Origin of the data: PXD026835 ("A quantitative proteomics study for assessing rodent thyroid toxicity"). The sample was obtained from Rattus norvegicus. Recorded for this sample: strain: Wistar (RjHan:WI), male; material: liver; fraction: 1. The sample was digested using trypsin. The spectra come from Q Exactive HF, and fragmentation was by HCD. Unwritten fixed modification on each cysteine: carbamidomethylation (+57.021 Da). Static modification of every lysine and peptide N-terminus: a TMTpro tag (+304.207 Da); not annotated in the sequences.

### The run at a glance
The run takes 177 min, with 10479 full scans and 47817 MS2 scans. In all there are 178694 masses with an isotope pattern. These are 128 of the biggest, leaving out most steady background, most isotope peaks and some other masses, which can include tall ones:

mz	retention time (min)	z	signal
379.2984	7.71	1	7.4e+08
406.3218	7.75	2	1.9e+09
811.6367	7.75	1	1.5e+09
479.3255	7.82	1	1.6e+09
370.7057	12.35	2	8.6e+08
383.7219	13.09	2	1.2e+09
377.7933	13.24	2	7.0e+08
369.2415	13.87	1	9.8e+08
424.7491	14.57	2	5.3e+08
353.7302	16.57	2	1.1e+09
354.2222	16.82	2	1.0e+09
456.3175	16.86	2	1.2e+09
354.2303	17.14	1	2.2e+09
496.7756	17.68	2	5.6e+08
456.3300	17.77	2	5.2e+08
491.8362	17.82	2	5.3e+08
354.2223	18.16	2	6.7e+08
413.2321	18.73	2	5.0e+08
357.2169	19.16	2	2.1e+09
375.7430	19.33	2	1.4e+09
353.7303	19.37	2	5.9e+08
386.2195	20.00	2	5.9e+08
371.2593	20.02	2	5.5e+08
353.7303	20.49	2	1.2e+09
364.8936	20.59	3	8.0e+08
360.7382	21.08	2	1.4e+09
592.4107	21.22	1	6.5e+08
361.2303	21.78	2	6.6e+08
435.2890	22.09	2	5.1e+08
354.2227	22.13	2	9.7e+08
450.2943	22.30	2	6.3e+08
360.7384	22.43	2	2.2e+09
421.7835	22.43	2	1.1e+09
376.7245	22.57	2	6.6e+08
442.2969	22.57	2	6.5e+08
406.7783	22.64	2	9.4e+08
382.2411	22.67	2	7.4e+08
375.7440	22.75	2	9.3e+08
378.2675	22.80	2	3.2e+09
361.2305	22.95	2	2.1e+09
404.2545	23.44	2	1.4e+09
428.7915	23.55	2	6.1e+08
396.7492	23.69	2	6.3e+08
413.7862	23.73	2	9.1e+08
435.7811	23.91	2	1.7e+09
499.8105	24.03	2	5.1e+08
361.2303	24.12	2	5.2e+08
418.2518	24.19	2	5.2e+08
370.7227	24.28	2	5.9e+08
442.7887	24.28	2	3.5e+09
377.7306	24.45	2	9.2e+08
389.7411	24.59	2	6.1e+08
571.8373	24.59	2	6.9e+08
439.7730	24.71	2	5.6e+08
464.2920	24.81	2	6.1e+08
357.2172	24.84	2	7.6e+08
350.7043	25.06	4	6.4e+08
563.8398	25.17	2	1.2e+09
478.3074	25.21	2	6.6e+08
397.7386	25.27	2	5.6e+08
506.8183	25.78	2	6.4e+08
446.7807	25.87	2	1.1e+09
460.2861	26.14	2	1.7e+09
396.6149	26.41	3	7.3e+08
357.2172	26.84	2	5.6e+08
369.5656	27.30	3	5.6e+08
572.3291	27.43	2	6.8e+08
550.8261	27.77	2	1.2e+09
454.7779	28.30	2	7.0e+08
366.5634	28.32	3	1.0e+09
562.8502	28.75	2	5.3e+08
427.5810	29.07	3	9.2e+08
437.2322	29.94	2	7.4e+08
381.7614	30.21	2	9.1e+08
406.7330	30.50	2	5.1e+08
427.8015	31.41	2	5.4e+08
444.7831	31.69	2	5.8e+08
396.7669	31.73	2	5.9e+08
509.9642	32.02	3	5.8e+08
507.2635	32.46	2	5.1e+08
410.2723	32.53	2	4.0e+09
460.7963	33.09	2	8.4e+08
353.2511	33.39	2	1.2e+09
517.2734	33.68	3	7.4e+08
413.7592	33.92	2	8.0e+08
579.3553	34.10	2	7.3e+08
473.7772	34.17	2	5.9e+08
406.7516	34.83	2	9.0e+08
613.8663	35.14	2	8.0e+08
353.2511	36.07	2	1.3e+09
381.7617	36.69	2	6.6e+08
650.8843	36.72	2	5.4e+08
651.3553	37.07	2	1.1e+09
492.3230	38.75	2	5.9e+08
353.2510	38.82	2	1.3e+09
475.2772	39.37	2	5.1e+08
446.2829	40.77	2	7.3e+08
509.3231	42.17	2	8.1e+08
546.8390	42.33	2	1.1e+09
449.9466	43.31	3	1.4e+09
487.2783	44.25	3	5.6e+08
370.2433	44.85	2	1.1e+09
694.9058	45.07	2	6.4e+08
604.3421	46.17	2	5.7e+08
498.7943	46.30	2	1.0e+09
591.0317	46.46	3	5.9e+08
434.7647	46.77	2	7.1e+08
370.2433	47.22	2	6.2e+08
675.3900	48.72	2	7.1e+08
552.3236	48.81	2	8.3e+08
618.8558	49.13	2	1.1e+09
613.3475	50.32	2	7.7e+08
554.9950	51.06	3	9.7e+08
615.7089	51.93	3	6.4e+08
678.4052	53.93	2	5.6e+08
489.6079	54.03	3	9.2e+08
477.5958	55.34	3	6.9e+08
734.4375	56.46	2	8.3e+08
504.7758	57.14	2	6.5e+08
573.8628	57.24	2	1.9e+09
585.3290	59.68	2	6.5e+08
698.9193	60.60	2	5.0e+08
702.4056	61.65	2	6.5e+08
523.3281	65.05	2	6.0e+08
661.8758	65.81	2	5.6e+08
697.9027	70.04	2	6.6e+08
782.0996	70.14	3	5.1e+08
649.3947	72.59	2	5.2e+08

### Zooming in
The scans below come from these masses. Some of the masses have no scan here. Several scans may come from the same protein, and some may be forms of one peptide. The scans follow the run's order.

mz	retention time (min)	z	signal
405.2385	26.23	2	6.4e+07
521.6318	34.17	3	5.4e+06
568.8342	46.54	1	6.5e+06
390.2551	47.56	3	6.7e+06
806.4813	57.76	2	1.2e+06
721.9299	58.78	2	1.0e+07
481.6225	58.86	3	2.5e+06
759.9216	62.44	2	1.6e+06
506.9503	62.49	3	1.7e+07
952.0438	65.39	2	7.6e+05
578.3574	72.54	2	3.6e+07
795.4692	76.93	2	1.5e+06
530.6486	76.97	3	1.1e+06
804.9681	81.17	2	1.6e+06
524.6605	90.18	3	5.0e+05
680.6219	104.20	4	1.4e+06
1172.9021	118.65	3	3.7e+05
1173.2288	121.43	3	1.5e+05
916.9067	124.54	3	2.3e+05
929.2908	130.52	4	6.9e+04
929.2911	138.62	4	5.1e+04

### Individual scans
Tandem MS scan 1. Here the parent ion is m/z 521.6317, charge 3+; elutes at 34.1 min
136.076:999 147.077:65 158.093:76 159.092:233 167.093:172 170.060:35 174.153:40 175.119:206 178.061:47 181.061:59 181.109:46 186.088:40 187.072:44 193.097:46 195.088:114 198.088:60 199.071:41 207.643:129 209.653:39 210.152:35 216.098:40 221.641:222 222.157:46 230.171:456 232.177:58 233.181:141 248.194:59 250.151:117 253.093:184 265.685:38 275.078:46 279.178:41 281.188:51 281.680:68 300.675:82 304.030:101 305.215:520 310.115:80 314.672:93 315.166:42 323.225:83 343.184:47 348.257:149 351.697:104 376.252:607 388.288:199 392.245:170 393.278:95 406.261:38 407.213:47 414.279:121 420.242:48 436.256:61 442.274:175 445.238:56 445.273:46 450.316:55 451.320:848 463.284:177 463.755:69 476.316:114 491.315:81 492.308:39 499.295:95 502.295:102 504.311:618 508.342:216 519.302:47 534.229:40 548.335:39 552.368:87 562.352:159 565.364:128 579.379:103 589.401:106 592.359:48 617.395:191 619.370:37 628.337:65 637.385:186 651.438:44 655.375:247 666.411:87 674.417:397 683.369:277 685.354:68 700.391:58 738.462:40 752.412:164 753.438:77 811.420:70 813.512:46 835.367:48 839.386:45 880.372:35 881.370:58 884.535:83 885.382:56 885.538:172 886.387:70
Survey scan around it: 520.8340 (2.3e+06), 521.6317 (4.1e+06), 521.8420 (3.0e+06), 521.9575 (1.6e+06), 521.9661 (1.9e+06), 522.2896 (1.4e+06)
Putative peptide: AQLGHDEGK (almost certain)
From: Histidine--tRNA ligase, cytoplasmic (Hars1, Q4QQV4)
Labelled peaks:
* 451.320 = y1
* 504.311 = b2
* 376.252 = b1
* 305.215 = whole tag
* 674.417 = b4
* 508.342 = y2
* 617.395 = b3
* 637.385 = y3
* 752.412 = y4
* 348.257 = a1
* 476.316 = a2
* 589.401 = a3
* 491.315 = y2-NH3
* 310.115 = internal-GHD
* 463.755 = b6^2
* 445.238 = y5^2
* 619.370 = y3-H2O

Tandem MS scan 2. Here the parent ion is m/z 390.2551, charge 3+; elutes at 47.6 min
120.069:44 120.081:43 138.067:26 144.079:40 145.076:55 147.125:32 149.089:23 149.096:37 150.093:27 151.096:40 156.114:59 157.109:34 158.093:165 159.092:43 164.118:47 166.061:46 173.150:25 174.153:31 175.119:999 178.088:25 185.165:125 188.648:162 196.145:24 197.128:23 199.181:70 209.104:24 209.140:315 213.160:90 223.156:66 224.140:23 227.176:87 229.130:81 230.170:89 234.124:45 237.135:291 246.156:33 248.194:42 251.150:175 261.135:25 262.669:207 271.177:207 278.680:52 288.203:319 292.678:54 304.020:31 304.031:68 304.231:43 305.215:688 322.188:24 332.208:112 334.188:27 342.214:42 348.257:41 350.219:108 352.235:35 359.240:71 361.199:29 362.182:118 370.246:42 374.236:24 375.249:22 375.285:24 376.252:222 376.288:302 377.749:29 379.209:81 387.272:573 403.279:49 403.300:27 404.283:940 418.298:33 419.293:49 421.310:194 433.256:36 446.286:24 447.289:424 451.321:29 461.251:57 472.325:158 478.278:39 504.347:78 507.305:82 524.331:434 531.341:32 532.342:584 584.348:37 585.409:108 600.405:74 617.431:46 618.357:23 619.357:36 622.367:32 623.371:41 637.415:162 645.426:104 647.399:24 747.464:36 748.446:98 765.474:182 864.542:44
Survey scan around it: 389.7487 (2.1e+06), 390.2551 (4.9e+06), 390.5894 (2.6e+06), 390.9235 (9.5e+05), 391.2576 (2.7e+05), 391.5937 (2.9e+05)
Putative peptide: VQLHVLR (almost certain)
From: N-fatty-acyl-amino acid synthase/hydrolase PM20D1 (Pm20d1, A6IC31)
Labelled peaks:
* 175.119 = y1
* 404.283 = b1
* 305.215 = whole tag
* 532.342 = b2
* 387.272 = y3
* 524.331 = y4
* 288.203 = y2
* 209.140 = internal-HV-CO
* 376.288 = a1
* 237.135 = internal-HV
* 262.669 = y4^2
* 271.177 = y2-NH3
* 765.474 = y6
* 251.150 = internal-LH
* 158.093 = y1-NH3
* 637.415 = y5
* 185.165 = internal-VL-CO
* 350.219 = internal-LHV
* 645.426 = b3
* 748.446 = y6-NH3
* 213.160 = internal-VL
* 507.305 = y4-NH3
* 379.209 = internal-QLH
* 504.347 = a2
* 223.156 = internal-LH-CO
* 617.431 = a3
* 370.246 = y3-NH3
* 478.278 = internal-QLHV
* 157.109 = y1-H2O

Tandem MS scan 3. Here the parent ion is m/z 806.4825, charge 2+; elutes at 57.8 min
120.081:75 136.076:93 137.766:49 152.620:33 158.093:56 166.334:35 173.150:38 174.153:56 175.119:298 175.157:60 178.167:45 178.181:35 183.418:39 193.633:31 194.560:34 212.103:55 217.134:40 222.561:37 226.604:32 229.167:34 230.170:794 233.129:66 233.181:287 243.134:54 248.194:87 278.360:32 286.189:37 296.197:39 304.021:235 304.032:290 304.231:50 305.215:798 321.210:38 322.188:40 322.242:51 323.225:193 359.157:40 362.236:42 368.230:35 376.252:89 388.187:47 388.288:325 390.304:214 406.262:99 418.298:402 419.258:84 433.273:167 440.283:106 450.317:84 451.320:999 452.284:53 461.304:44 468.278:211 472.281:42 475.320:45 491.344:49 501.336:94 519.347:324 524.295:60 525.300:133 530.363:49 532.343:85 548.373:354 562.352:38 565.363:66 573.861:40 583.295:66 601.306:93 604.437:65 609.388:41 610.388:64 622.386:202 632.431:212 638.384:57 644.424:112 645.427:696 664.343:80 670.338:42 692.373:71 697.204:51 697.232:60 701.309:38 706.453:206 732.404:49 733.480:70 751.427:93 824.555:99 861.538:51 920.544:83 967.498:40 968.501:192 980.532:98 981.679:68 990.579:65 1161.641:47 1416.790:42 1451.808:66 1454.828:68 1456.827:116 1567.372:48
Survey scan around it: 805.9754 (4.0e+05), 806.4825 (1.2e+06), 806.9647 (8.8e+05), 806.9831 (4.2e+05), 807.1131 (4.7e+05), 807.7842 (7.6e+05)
Putative peptide: LTITQEGNK (almost certain)
From: Fatty acid-binding protein, intestinal (Fabp2, P02693)
Labelled peaks:
* 451.320 = y1
* 305.215 = whole tag
* 418.298 = b1
* 519.347 = b2
* 390.304 = a1
* 632.431 = b3
* 622.386 = y3
* 980.532 = y6
* 501.336 = b2-H2O
* 751.427 = y4
* 733.480 = b4
* 565.363 = y2
* 604.437 = a3
* 990.579 = b6
* 861.538 = b5
* 1161.641 = b8
* 359.157 = internal-TQE

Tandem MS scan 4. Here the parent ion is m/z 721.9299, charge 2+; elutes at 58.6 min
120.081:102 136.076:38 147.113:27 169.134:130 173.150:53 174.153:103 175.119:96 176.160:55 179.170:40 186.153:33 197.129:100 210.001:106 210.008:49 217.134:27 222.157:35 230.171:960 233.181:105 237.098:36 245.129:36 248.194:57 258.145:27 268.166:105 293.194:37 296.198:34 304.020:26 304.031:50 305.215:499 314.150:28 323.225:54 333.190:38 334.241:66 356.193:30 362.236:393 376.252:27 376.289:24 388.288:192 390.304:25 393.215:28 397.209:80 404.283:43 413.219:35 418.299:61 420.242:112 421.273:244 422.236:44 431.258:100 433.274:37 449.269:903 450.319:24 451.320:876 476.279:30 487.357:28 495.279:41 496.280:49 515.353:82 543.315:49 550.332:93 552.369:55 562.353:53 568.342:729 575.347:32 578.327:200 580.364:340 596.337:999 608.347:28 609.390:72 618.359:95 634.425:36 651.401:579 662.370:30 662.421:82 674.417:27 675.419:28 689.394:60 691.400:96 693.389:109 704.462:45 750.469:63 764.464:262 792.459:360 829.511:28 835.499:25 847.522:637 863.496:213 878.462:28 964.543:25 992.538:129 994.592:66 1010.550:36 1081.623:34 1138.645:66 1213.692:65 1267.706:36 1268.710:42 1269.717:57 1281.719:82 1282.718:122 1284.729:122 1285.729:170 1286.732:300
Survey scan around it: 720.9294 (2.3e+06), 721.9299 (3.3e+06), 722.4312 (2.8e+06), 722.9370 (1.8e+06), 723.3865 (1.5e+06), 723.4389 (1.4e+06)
Putative peptide: GSFPVAEK (almost certain)
From: Cytochrome P450 2C6 (Cyp2c6, P05178)
Labelled peaks:
* 596.337 = b3
* 449.269 = b2
* 451.320 = y1
* 568.342 = a3
* 847.522 = y5
* 651.401 = y3
* 305.215 = whole tag
* 362.236 = b1
* 792.459 = b5
* 580.364 = y2
* 764.464 = a5
* 421.273 = a2
* 863.496 = b6
* 578.327 = b3-H2O
* 169.134 = internal-PV-CO
* 992.538 = b7
* 693.389 = b4
* 268.166 = internal-PVA
* 120.081 = immonium F
* 431.258 = b2-H2O
* 197.129 = internal-PV
* 397.209 = internal-PVAE
* 334.241 = a1
* 994.592 = y6
* 750.469 = y4
* 562.353 = y2-H2O
* 245.129 = internal-FP
* 1081.623 = y7
* 829.511 = y5-H2O
* 217.134 = internal-FP-CO
* 964.543 = a7
* 835.499 = a6

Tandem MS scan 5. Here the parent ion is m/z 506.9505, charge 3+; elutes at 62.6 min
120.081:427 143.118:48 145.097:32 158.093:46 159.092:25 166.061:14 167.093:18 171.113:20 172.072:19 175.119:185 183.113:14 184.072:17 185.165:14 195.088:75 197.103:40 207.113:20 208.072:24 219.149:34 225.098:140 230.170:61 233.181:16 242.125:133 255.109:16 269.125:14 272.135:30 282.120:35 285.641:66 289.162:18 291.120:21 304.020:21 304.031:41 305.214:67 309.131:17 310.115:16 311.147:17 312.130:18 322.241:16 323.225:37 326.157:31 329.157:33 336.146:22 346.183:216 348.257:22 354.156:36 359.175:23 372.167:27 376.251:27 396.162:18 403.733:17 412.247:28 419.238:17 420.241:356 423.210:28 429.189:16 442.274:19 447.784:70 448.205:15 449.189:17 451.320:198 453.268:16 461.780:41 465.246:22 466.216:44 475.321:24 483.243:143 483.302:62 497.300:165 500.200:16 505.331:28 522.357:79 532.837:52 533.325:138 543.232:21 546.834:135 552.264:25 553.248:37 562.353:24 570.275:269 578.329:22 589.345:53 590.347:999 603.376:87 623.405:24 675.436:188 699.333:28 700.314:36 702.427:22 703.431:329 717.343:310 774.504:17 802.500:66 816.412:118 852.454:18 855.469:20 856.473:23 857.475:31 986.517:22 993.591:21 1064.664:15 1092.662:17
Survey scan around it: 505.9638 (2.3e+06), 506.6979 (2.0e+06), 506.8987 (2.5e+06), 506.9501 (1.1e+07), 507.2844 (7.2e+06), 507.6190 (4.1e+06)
Putative peptide: DLGIVFSHGNR (almost certain)
From: Cytochrome P450 2C6 (Cyp2c6, P05178)
Labelled peaks:
* 590.347 = b3
* 120.081 = immonium F
* 420.241 = b1
* 703.431 = b4
* 717.343 = y6
* 570.275 = y5
* 346.183 = y3
* 675.436 = a4
* 175.119 = y1
* 483.243 = y4
* 225.098 = internal-SH
* 533.325 = b2
* 242.125 = y4^2
* 816.412 = y7
* 195.088 = internal-HG
* 305.214 = whole tag
* 802.500 = b5
* 285.641 = y5^2
* 143.118 = internal-LG-CO
* 158.093 = y1-NH3
* 466.216 = y4-NH3
* 197.103 = internal-SH-CO
* 553.248 = y5-NH3
* 354.156 = internal-FSH-H2O
* 700.314 = y6-NH3
* 282.120 = internal-SHG
* 329.157 = y3-NH3
* 272.135 = y2-NH3
* 505.331 = a2
* 699.333 = y6-H2O
* 372.167 = internal-FSH
* 552.264 = y5-H2O
* 562.353 = a3
* 359.175 = y6^2
* 986.517 = y9
* 578.329 = b8-H2O^2
* 171.113 = internal-LG
* 172.072 = internal-GN
* 167.093 = internal-HG-CO
* 396.162 = internal-SHGN
* 289.162 = y2
* 309.131 = internal-HGN
* 774.504 = a5
* 429.189 = internal-FSHG

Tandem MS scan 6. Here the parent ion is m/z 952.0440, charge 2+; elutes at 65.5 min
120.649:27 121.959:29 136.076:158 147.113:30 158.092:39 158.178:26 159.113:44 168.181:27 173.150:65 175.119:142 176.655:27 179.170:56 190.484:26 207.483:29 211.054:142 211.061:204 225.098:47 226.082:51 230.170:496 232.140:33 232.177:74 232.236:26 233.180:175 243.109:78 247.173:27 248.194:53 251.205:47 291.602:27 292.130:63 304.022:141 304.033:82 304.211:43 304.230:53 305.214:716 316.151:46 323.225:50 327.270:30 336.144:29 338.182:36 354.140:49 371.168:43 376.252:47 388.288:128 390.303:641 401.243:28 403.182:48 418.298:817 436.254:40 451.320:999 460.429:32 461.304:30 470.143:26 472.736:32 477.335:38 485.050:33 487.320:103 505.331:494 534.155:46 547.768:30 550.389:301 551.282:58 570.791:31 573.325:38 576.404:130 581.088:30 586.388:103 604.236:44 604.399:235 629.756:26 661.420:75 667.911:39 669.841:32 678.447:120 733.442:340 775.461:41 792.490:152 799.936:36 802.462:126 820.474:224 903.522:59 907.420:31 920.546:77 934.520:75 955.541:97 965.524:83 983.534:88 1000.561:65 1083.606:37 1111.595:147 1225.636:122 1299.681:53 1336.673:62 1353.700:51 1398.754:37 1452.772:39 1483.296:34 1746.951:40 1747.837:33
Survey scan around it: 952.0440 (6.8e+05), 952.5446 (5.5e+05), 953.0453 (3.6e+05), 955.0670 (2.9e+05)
Putative peptide: ISVESYQNQVK (almost certain)
From: N-fatty-acyl-amino acid synthase/hydrolase PM20D1 (Pm20d1, A6IC31)
Labelled peaks:
* 451.320 = y1
* 418.298 = b1
* 305.214 = whole tag
* 390.303 = a1
* 505.331 = b2
* 733.442 = b4
* 550.389 = y2
* 604.399 = b3
* 820.474 = b5
* 136.076 = immonium Y
* 792.490 = y4
* 1111.595 = b7
* 576.404 = a3
* 802.462 = b5-H2O
* 1225.636 = b8
* 678.447 = y3
* 487.320 = b2-H2O
* 586.388 = b3-H2O
* 955.541 = a6
* 983.534 = b6
* 965.524 = b6-H2O
* 243.109 = internal-QN
* 920.546 = y5
* 661.420 = y3-NH3
* 292.130 = internal-YQ
* 1336.673 = b9-NH3
* 903.522 = y5-NH3
* 1299.681 = y8
* 1353.700 = b9
* 403.182 = internal-SVES
* 316.151 = internal-SVE
* 371.168 = internal-QNQ
* 775.461 = y4-NH3
* 1452.772 = b10
* 477.335 = a2
* 1398.754 = y9
* 1083.606 = y6

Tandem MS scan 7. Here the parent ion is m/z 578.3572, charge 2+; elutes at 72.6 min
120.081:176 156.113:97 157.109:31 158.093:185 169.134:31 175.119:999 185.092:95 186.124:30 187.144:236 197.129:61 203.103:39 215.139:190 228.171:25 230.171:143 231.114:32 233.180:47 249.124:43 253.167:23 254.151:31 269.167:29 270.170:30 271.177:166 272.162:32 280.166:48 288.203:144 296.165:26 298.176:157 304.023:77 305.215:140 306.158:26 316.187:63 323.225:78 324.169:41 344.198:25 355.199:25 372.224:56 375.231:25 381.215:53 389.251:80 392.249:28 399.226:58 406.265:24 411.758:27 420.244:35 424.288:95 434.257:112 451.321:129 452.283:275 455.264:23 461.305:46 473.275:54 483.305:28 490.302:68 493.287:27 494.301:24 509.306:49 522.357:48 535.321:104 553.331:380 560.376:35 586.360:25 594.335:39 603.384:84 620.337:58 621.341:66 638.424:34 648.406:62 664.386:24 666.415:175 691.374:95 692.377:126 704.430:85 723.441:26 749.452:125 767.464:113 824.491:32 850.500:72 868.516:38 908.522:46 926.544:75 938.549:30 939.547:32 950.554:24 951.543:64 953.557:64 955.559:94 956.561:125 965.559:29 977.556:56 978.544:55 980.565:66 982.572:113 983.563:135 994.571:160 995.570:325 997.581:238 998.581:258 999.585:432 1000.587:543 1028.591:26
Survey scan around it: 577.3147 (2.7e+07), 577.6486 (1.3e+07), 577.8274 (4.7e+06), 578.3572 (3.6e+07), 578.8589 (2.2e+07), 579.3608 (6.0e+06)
Putative peptide: FTLTTLR (almost certain)
From: Cytochrome P450 2C6 (Cyp2c6, P05178)
Labelled peaks:
* 175.119 = y1
* 553.331 = b2
* 452.283 = b1
* 158.093 = y1-NH3
* 120.081 = immonium F
* 666.415 = b3
* 271.177 = y2-NH3
* 298.176 = internal-TLT-H2O
* 288.203 = y2
* 305.215 = whole tag
* 749.452 = b4-H2O
* 767.464 = b4
* 535.321 = b2-H2O
* 424.288 = a1
* 704.430 = y6
* 603.384 = y5
* 389.251 = y3
* 850.500 = b5-H2O
* 490.302 = y4
* 316.187 = internal-TLT
* 648.406 = b3-H2O
* 372.224 = y3-NH3
* 473.275 = y4-NH3
* 868.516 = b5
* 638.424 = a3
* 157.109 = y1-H2O
* 586.360 = y5-NH3

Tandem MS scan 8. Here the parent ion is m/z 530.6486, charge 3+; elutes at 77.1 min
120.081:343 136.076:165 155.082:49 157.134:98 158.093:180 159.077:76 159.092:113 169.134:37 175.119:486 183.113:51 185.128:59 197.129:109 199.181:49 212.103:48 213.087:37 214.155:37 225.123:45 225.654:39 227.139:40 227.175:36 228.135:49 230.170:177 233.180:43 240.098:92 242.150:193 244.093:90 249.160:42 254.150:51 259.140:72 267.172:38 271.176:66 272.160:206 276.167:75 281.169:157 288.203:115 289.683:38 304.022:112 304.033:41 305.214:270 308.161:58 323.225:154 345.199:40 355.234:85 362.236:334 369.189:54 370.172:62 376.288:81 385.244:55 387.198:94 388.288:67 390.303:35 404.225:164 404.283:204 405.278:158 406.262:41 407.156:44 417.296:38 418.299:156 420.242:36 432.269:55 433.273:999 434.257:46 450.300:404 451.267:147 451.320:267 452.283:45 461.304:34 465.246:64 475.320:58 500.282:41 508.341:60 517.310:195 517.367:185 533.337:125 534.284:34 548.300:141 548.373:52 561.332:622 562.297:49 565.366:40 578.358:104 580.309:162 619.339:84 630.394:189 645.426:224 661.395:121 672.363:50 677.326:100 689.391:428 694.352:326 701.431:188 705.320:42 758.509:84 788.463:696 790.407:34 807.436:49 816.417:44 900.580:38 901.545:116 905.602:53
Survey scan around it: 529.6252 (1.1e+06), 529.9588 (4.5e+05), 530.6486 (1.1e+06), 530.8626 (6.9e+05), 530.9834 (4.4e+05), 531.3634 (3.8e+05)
Putative peptide: GAQQISALLQTR (almost certain)
From: N-fatty-acyl-amino acid synthase/hydrolase PM20D1 (Pm20d1, A6IC31)
Labelled peaks:
* 433.273 = b2
* 788.463 = y7
* 561.332 = b3
* 175.119 = y1
* 689.391 = b4
* 362.236 = b1
* 305.214 = whole tag
* 272.160 = internal-ISA
* 517.310 = y4
* 242.150 = internal-QI
* 630.394 = y5
* 701.431 = y6
* 158.093 = y1-NH3
* 404.225 = y3
* 405.278 = a2
* 533.337 = a3
* 661.395 = a4
* 901.545 = y8
* 157.134 = internal-AL-CO
* 387.198 = y3-NH3
* 355.234 = internal-LLQ
* 159.077 = internal-SA
* 276.167 = y2
* 259.140 = y2-NH3
* 185.128 = internal-AL
* 385.244 = internal-ISAL
* 254.150 = internal-ISA-H2O
* 672.363 = b4-NH3
* 199.181 = internal-LL-CO
* 500.282 = y4-NH3
* 214.155 = internal-QI-CO
* 227.175 = internal-LL

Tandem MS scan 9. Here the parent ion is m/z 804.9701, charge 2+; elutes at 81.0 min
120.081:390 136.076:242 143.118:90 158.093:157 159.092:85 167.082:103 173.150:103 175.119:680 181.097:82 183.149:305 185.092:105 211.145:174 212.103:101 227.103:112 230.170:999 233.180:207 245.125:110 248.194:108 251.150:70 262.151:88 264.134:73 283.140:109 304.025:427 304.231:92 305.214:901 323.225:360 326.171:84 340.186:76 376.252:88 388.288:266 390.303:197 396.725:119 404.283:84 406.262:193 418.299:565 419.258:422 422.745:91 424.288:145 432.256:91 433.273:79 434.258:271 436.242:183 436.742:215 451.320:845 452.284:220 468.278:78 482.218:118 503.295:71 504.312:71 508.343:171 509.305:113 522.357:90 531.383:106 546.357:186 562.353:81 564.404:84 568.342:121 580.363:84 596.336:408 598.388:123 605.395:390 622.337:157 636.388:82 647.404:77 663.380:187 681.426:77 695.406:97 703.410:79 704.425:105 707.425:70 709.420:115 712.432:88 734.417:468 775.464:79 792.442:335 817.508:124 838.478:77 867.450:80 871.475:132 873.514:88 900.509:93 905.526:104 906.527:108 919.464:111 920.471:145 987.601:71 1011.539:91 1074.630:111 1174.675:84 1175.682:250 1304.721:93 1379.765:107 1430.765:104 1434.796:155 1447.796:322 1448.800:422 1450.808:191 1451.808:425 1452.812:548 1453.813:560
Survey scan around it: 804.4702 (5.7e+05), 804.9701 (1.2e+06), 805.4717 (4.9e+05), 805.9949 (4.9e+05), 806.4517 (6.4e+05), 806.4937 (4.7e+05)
Putative peptide: ETSIGILSAAVSR with an M+1 precursor (highly likely)
From: N-fatty-acyl-amino acid synthase/hydrolase PM20D1 (Pm20d1, A6IC31)
Labelled peaks:
* 305.214 = whole tag
* 175.119 = y1
* 792.442 = b5
* 434.258 = b1
* 1175.682 = y12 isotope
* 406.262 = a1
* 158.093 = y1-NH3
* 622.337 = b3
* 245.125 = y2-NH3
* 906.527 = b6 isotope
* 905.526 = b6
* 432.256 = y4
* 873.514 = y9
* 262.151 = y2
* 1174.675 = y12
* 703.410 = y7
* 503.295 = y5

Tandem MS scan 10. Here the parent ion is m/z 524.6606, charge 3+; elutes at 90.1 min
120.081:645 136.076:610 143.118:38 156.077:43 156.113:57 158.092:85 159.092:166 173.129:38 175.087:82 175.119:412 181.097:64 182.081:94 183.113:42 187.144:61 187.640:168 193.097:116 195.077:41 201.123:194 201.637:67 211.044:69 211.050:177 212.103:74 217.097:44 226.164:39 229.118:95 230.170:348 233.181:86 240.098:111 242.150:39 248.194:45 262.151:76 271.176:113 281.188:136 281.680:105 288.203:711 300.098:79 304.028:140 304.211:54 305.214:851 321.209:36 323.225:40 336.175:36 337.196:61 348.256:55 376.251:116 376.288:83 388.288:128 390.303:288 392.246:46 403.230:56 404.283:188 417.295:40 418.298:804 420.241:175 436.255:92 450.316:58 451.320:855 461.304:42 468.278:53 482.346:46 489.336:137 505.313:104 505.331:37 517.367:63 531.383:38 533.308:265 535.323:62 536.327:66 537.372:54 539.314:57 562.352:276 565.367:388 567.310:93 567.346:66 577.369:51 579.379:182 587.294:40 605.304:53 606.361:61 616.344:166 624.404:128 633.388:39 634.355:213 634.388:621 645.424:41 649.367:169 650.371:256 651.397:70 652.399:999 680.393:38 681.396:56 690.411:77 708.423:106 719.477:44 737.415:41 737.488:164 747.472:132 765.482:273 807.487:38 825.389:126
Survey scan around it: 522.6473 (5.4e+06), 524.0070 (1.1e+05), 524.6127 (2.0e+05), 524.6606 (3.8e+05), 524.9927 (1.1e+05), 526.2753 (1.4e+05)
Putative peptide: IFSIVEQK (highly likely)
From: Histidine--tRNA ligase, cytoplasmic (Hars1, Q4QQV4)
Labelled peaks:
* 652.399 = b3
* 451.320 = y1
* 305.214 = whole tag
* 418.298 = b1
* 120.081 = immonium F
* 634.388 = b3-H2O
* 565.367 = b2
* 390.303 = a1
* 562.352 = y2-NH3
* 765.482 = b4
* 579.379 = y2
* 737.488 = a4
* 747.472 = b4-H2O
* 624.404 = a3
* 708.423 = y3
* 281.680 = y2-NH3^2
* 690.411 = y3-H2O
* 537.372 = a2
* 226.164 = y1^2
* 807.487 = y4

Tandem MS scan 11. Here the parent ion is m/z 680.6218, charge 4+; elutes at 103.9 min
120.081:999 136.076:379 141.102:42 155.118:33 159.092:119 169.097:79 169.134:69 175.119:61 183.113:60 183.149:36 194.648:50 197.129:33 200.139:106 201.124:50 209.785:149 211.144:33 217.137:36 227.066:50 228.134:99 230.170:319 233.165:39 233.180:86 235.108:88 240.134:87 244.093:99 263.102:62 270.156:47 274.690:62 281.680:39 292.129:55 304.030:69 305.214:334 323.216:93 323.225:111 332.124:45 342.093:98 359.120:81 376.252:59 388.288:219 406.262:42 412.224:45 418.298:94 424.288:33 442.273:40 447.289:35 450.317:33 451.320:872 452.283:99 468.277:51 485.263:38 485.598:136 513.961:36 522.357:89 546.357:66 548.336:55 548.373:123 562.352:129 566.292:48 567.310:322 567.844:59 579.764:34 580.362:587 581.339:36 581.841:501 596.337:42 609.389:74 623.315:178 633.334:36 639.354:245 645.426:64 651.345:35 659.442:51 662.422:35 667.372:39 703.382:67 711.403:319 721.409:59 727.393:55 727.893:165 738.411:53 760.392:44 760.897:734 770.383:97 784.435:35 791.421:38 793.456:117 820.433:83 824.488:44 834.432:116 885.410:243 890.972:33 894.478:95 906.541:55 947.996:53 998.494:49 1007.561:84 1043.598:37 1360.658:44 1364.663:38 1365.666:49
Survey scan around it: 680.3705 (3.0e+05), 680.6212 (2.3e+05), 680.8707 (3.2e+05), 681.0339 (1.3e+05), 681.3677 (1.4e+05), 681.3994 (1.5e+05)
Putative peptide: FDYKDQDFLNLMEK with an M+1 precursor (almost certain)
From: Cytochrome P450 2C6 (Cyp2c6, P05178)
Labelled peaks:
* 120.081 = immonium F
* 451.320 = y1
* 760.897 = b7^2
* 580.362 = y2
* 581.841 = b4^2
* 136.076 = immonium Y
* 305.214 = whole tag
* 567.310 = b2
* 711.403 = y3
* 639.354 = b5^2
* 562.352 = y2-H2O
* 834.432 = b8^2
* 200.139 = internal-LN-CO
* 244.093 = internal-DQ
* 452.283 = b1
* 228.134 = internal-LN
* 770.383 = y10-NH3^2
* 235.108 = internal-DF-CO
* 359.120 = internal-DQD
* 703.382 = b6^2
* 263.102 = internal-DF
* 548.336 = internal-KD
* 947.996 = b10^2
* 824.488 = y4
* 281.680 = y2-H2O^2
* 791.421 = internal-KDQD
* 890.972 = b9^2
* 424.288 = a1

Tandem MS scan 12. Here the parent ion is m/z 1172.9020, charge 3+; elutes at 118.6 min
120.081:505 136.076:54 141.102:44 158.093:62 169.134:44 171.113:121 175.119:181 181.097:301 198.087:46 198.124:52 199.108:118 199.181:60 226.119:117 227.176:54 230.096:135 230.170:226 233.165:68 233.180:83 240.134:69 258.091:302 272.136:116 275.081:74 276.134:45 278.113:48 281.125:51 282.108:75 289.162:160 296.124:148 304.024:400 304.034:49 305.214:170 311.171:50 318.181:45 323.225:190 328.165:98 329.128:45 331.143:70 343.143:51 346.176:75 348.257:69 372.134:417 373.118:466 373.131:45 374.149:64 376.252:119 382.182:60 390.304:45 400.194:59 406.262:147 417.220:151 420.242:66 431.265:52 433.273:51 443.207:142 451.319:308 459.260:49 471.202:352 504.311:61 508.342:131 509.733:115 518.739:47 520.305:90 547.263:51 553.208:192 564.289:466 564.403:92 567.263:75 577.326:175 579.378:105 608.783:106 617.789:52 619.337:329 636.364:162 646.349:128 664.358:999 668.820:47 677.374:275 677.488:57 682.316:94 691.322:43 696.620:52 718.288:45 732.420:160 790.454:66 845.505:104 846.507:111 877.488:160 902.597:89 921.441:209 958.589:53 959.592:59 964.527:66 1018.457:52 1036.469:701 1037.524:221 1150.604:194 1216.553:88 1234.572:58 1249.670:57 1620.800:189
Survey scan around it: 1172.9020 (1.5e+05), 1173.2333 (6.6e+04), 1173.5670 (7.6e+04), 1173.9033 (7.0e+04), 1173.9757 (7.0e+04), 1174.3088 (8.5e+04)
Putative peptide: TNGSPCDPTFILGCAPCNVICSIIFQNR with an M+1 precursor (almost certain)
From: Cytochrome P450 2C6 (Cyp2c6, P05178)
Labelled peaks:
* 664.358 = b4
* 1036.469 = b7
* 120.081 = immonium F
* 373.118 = internal-PCD
* 564.289 = y4
* 372.134 = internal-PCN
* 471.202 = internal-PCNV
* 258.091 = internal-PC
* 181.097 = internal-PT-H2O
* 677.374 = y5
* 1037.524 = y8
* 921.441 = b6
* 1150.604 = y9
* 1620.800 = y13
* 175.119 = y1
* 577.326 = b3
* 305.214 = whole tag
* 636.364 = a4
* 289.162 = y2
* 877.488 = y7
* 417.220 = y3
* 406.262 = b1
* 230.096 = internal-PC-CO
* 646.349 = b4-H2O
* 171.113 = internal-LG
* 199.108 = internal-PT
* 272.136 = y2-NH3
* 328.165 = internal-PTF-H2O
* 520.305 = b2
* 1216.553 = b9-H2O
* 346.176 = internal-PTF
* 275.081 = internal-CN
* 331.143 = internal-LGC
* 790.454 = y6
* 374.149 = internal-CNV
* 158.093 = y1-NH3
* 199.181 = internal-IL-CO
* 400.194 = y3-NH3
* 1234.572 = b9
* 1249.670 = y10
* 227.176 = internal-IL
* 1018.457 = b7-H2O
* 431.265 = internal-FILG
* 547.263 = y4-NH3
* 459.260 = internal-PTFI
* 276.134 = internal-FQ
* 718.288 = internal-PCDPTF
* 329.128 = internal-CAP

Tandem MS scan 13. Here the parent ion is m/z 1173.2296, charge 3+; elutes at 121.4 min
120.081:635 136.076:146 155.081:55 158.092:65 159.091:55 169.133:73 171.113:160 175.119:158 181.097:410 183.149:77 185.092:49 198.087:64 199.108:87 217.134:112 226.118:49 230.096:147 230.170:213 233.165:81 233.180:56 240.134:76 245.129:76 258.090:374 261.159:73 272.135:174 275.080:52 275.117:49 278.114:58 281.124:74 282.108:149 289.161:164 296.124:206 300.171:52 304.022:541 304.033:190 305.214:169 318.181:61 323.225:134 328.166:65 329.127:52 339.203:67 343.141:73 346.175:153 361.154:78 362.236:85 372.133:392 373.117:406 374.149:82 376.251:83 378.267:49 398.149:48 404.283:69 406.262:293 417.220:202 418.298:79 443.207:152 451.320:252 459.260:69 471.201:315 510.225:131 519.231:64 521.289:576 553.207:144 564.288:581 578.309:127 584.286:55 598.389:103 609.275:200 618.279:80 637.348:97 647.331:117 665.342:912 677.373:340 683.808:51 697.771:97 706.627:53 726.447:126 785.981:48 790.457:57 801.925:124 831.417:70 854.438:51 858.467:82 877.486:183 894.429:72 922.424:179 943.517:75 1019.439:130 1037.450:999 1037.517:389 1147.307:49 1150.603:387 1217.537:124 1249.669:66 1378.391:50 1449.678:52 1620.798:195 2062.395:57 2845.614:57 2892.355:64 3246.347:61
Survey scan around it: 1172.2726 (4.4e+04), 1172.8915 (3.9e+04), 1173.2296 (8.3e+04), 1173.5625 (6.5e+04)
Putative peptide: TN(+0.98)GSPCDPTFILGCAPCNVICSIIFQNR with an M+1 precursor (highly likely)
From: Cytochrome P450 2C6 (Cyp2c6, P05178)
Labelled peaks:
* 1037.450 = b7
* 665.342 = b4
* 120.081 = immonium F
* 564.288 = y4
* 521.289 = b2
* 181.097 = internal-PT-H2O
* 373.117 = internal-PCD
* 372.133 = internal-PCN
* 1037.517 = y8
* 1150.603 = y9
* 258.090 = internal-PC
* 677.373 = y5
* 471.201 = internal-PCNV
* 406.262 = b1
* 417.220 = y3
* 1620.798 = y13
* 877.486 = y7
* 922.424 = b6
* 272.135 = y2-NH3
* 305.214 = whole tag
* 289.161 = y2
* 171.113 = internal-LG
* 175.119 = y1
* 346.175 = internal-PTF
* 230.096 = internal-PC-CO
* 1019.439 = b7-H2O
* 578.309 = b3
* 1217.537 = b9-H2O
* 647.331 = b4-H2O
* 637.348 = a4
* 199.108 = internal-PT
* 374.149 = internal-CNV
* 233.165 = internal-FI-CO
* 361.154 = internal-ICS
* 343.141 = internal-ICS-H2O
* 261.159 = internal-FI
* 894.429 = a6
* 459.260 = internal-PTFI
* 1249.669 = y10
* 158.092 = y1-NH3
* 328.166 = internal-PTF-H2O
* 790.457 = y6
* 584.286 = internal-PCNVI
* 275.080 = internal-CN
* 329.127 = internal-CAP
* 185.092 = internal-SP
* 378.267 = a1

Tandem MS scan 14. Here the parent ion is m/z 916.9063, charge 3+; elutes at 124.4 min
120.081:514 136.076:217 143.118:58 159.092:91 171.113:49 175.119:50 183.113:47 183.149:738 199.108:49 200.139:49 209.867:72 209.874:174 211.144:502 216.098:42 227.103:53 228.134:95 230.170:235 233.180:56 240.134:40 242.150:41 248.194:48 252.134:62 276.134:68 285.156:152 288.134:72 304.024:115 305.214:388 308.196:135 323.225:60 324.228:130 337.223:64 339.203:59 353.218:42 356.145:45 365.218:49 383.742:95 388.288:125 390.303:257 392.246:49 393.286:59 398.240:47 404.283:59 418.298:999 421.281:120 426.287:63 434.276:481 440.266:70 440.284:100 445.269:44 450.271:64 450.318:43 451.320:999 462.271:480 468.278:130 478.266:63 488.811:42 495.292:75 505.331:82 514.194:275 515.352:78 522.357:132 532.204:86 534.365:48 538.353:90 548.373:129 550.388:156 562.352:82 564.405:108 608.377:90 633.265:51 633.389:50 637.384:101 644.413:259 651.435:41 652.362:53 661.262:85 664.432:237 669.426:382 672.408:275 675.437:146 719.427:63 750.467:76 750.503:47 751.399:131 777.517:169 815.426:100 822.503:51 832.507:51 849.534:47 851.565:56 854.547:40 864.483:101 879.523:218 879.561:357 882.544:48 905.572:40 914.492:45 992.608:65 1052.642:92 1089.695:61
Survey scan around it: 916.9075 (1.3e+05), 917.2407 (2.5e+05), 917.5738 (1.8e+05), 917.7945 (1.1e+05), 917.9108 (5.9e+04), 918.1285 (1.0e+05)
Putative peptide: LPPGPIPLPIIGNIFQLNVK (almost certain)
From: Cytochrome P450 2C6 (Cyp2c6, P05178)
Labelled peaks:
* 418.298 = b1
* 451.320 = y1
* 120.081 = immonium F
* 462.271 = internal-PPGPI
* 305.214 = whole tag
* 669.426 = b4
* 879.561 = b6
* 390.303 = a1
* 664.432 = y3
* 777.517 = y4
* 550.388 = y2
* 285.156 = internal-IGN
* 308.196 = internal-PIP
* 324.228 = internal-IPL
* 421.281 = internal-PIPL
* 1052.642 = y6
* 608.377 = internal-PIIGNI
* 515.352 = b2
* 495.292 = internal-PIIGN
* 252.134 = internal-PPG
* 1089.695 = b8
* 851.565 = a6
* 365.218 = internal-PGPI
* 534.365 = internal-PLPII
* 398.240 = internal-IIGN
* 905.572 = y5

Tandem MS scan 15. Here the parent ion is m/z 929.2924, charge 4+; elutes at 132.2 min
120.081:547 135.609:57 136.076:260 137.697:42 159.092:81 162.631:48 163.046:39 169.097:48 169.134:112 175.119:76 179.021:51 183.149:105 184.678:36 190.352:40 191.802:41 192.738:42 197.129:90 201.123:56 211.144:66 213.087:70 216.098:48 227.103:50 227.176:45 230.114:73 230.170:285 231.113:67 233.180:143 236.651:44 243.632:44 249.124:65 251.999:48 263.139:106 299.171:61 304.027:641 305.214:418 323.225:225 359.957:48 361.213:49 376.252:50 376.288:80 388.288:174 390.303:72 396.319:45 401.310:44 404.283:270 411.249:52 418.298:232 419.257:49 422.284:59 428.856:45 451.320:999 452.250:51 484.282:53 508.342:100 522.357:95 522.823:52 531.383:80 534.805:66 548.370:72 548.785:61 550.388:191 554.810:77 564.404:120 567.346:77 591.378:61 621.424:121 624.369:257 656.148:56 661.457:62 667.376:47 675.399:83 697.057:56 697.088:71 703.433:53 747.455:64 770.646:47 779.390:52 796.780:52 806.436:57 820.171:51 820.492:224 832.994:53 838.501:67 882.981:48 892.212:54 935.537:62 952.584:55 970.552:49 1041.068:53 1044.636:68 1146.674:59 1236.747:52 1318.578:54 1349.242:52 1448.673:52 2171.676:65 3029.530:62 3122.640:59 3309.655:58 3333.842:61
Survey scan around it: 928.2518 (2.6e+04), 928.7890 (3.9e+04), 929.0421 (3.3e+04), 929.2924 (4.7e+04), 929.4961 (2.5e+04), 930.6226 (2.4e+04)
Putative peptide: VYGPVFTLYFGTKPTVILHGYEAVK with an M+2 precursor (highly likely)
From: Cytochrome P450 2C6 (Cyp2c6, P05178)
Labelled peaks:
* 451.320 = y1
* 120.081 = immonium F
* 305.214 = whole tag
* 404.283 = b1
* 136.076 = immonium Y
* 624.369 = b3
* 820.492 = b5
* 550.388 = y2
* 621.424 = y3
* 376.288 = a1
* 567.346 = b2
* 591.378 = internal-GTK
* 970.552 = y6

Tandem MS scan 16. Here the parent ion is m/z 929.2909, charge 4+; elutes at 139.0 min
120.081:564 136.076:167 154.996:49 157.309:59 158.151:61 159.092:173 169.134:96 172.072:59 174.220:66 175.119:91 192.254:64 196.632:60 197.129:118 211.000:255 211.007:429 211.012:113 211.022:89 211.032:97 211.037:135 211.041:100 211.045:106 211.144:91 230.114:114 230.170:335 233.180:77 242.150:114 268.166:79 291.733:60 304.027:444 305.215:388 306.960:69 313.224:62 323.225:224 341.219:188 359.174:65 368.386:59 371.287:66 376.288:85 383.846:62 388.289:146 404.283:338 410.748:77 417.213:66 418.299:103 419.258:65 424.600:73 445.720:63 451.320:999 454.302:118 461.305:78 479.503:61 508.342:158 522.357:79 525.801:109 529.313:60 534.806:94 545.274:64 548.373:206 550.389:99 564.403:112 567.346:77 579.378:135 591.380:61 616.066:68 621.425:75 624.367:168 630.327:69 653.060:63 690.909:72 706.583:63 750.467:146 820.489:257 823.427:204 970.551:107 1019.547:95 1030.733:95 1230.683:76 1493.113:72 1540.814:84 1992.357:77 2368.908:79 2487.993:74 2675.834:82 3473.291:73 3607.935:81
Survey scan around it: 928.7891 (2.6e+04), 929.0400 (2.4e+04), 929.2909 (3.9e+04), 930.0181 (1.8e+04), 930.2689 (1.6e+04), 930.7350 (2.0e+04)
Putative peptide: VYGPVFTLYFGTKPTVILHGYEAVK with an M+2 precursor (highly likely)
From: Cytochrome P450 2C6 (Cyp2c6, P05178)
Labelled peaks:
* 451.320 = y1
* 120.081 = immonium F
* 305.215 = whole tag
* 404.283 = b1
* 820.489 = b5
* 624.367 = b3
* 136.076 = immonium Y
* 750.467 = y4
* 970.551 = y6
* 550.389 = y2
* 376.288 = a1
* 567.346 = b2
* 621.425 = y3
* 417.213 = internal-YGPV
* 591.380 = internal-GTK

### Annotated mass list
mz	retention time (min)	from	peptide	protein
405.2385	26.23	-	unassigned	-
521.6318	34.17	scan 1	AQLGHDEGK	Hars1
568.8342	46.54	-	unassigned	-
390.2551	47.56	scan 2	VQLHVLR	Pm20d1
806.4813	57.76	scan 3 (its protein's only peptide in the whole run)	LTITQEGNK	Fabp2 (rests on one peptide)
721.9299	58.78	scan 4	GSFPVAEK	Cyp2c6
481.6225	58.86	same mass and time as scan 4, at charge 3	GSFPVAEK	Cyp2c6
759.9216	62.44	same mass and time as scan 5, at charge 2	DLGIVFSHGNR	Cyp2c6
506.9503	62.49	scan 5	DLGIVFSHGNR	Cyp2c6
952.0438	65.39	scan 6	ISVESYQNQVK	Pm20d1
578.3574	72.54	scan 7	FTLTTLR	Cyp2c6
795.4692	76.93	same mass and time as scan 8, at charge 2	GAQQISALLQTR	Pm20d1
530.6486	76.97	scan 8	GAQQISALLQTR	Pm20d1
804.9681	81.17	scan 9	ETSIGILSAAVSR with an M+1 precursor	Pm20d1
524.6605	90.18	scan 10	IFSIVEQK	Hars1
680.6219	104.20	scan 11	FDYKDQDFLNLMEK with an M+1 precursor	Cyp2c6
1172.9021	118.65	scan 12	TNGSPCDPTFILGCAPCNVICSIIFQNR with an M+1 precursor	Cyp2c6
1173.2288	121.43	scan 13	TN(+0.98)GSPCDPTFILGCAPCNVICSIIFQNR with an M+1 precursor	Cyp2c6
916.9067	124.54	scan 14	LPPGPIPLPIIGNIFQLNVK	Cyp2c6
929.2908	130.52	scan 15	VYGPVFTLYFGTKPTVILHGYEAVK with an M+2 precursor	Cyp2c6
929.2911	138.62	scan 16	VYGPVFTLYFGTKPTVILHGYEAVK with an M+2 precursor	Cyp2c6

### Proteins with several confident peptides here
- Scans 1 and 10: 2 peptides of Histidine--tRNA ligase, cytoplasmic (Hars1, Q4QQV4). These scans cover residues 43-51 and 389-396 of its 508 residues.
- Scans 2, 6, 8 and 9: 4 peptides of N-fatty-acyl-amino acid synthase/hydrolase PM20D1 (Pm20d1, A6IC31). These scans cover residues 198-209, 265-277, 387-393 and 471-481 of its 503 residues.
- Scans 4, 5, 7, 11, 12, 13, 14, 15 and 16: 7 peptides of Cytochrome P450 2C6 (Cyp2c6, P05178). These scans cover residues 29-48, 60-84, 98-105, 109-119, 126-132 and 159-200 of its 490 residues.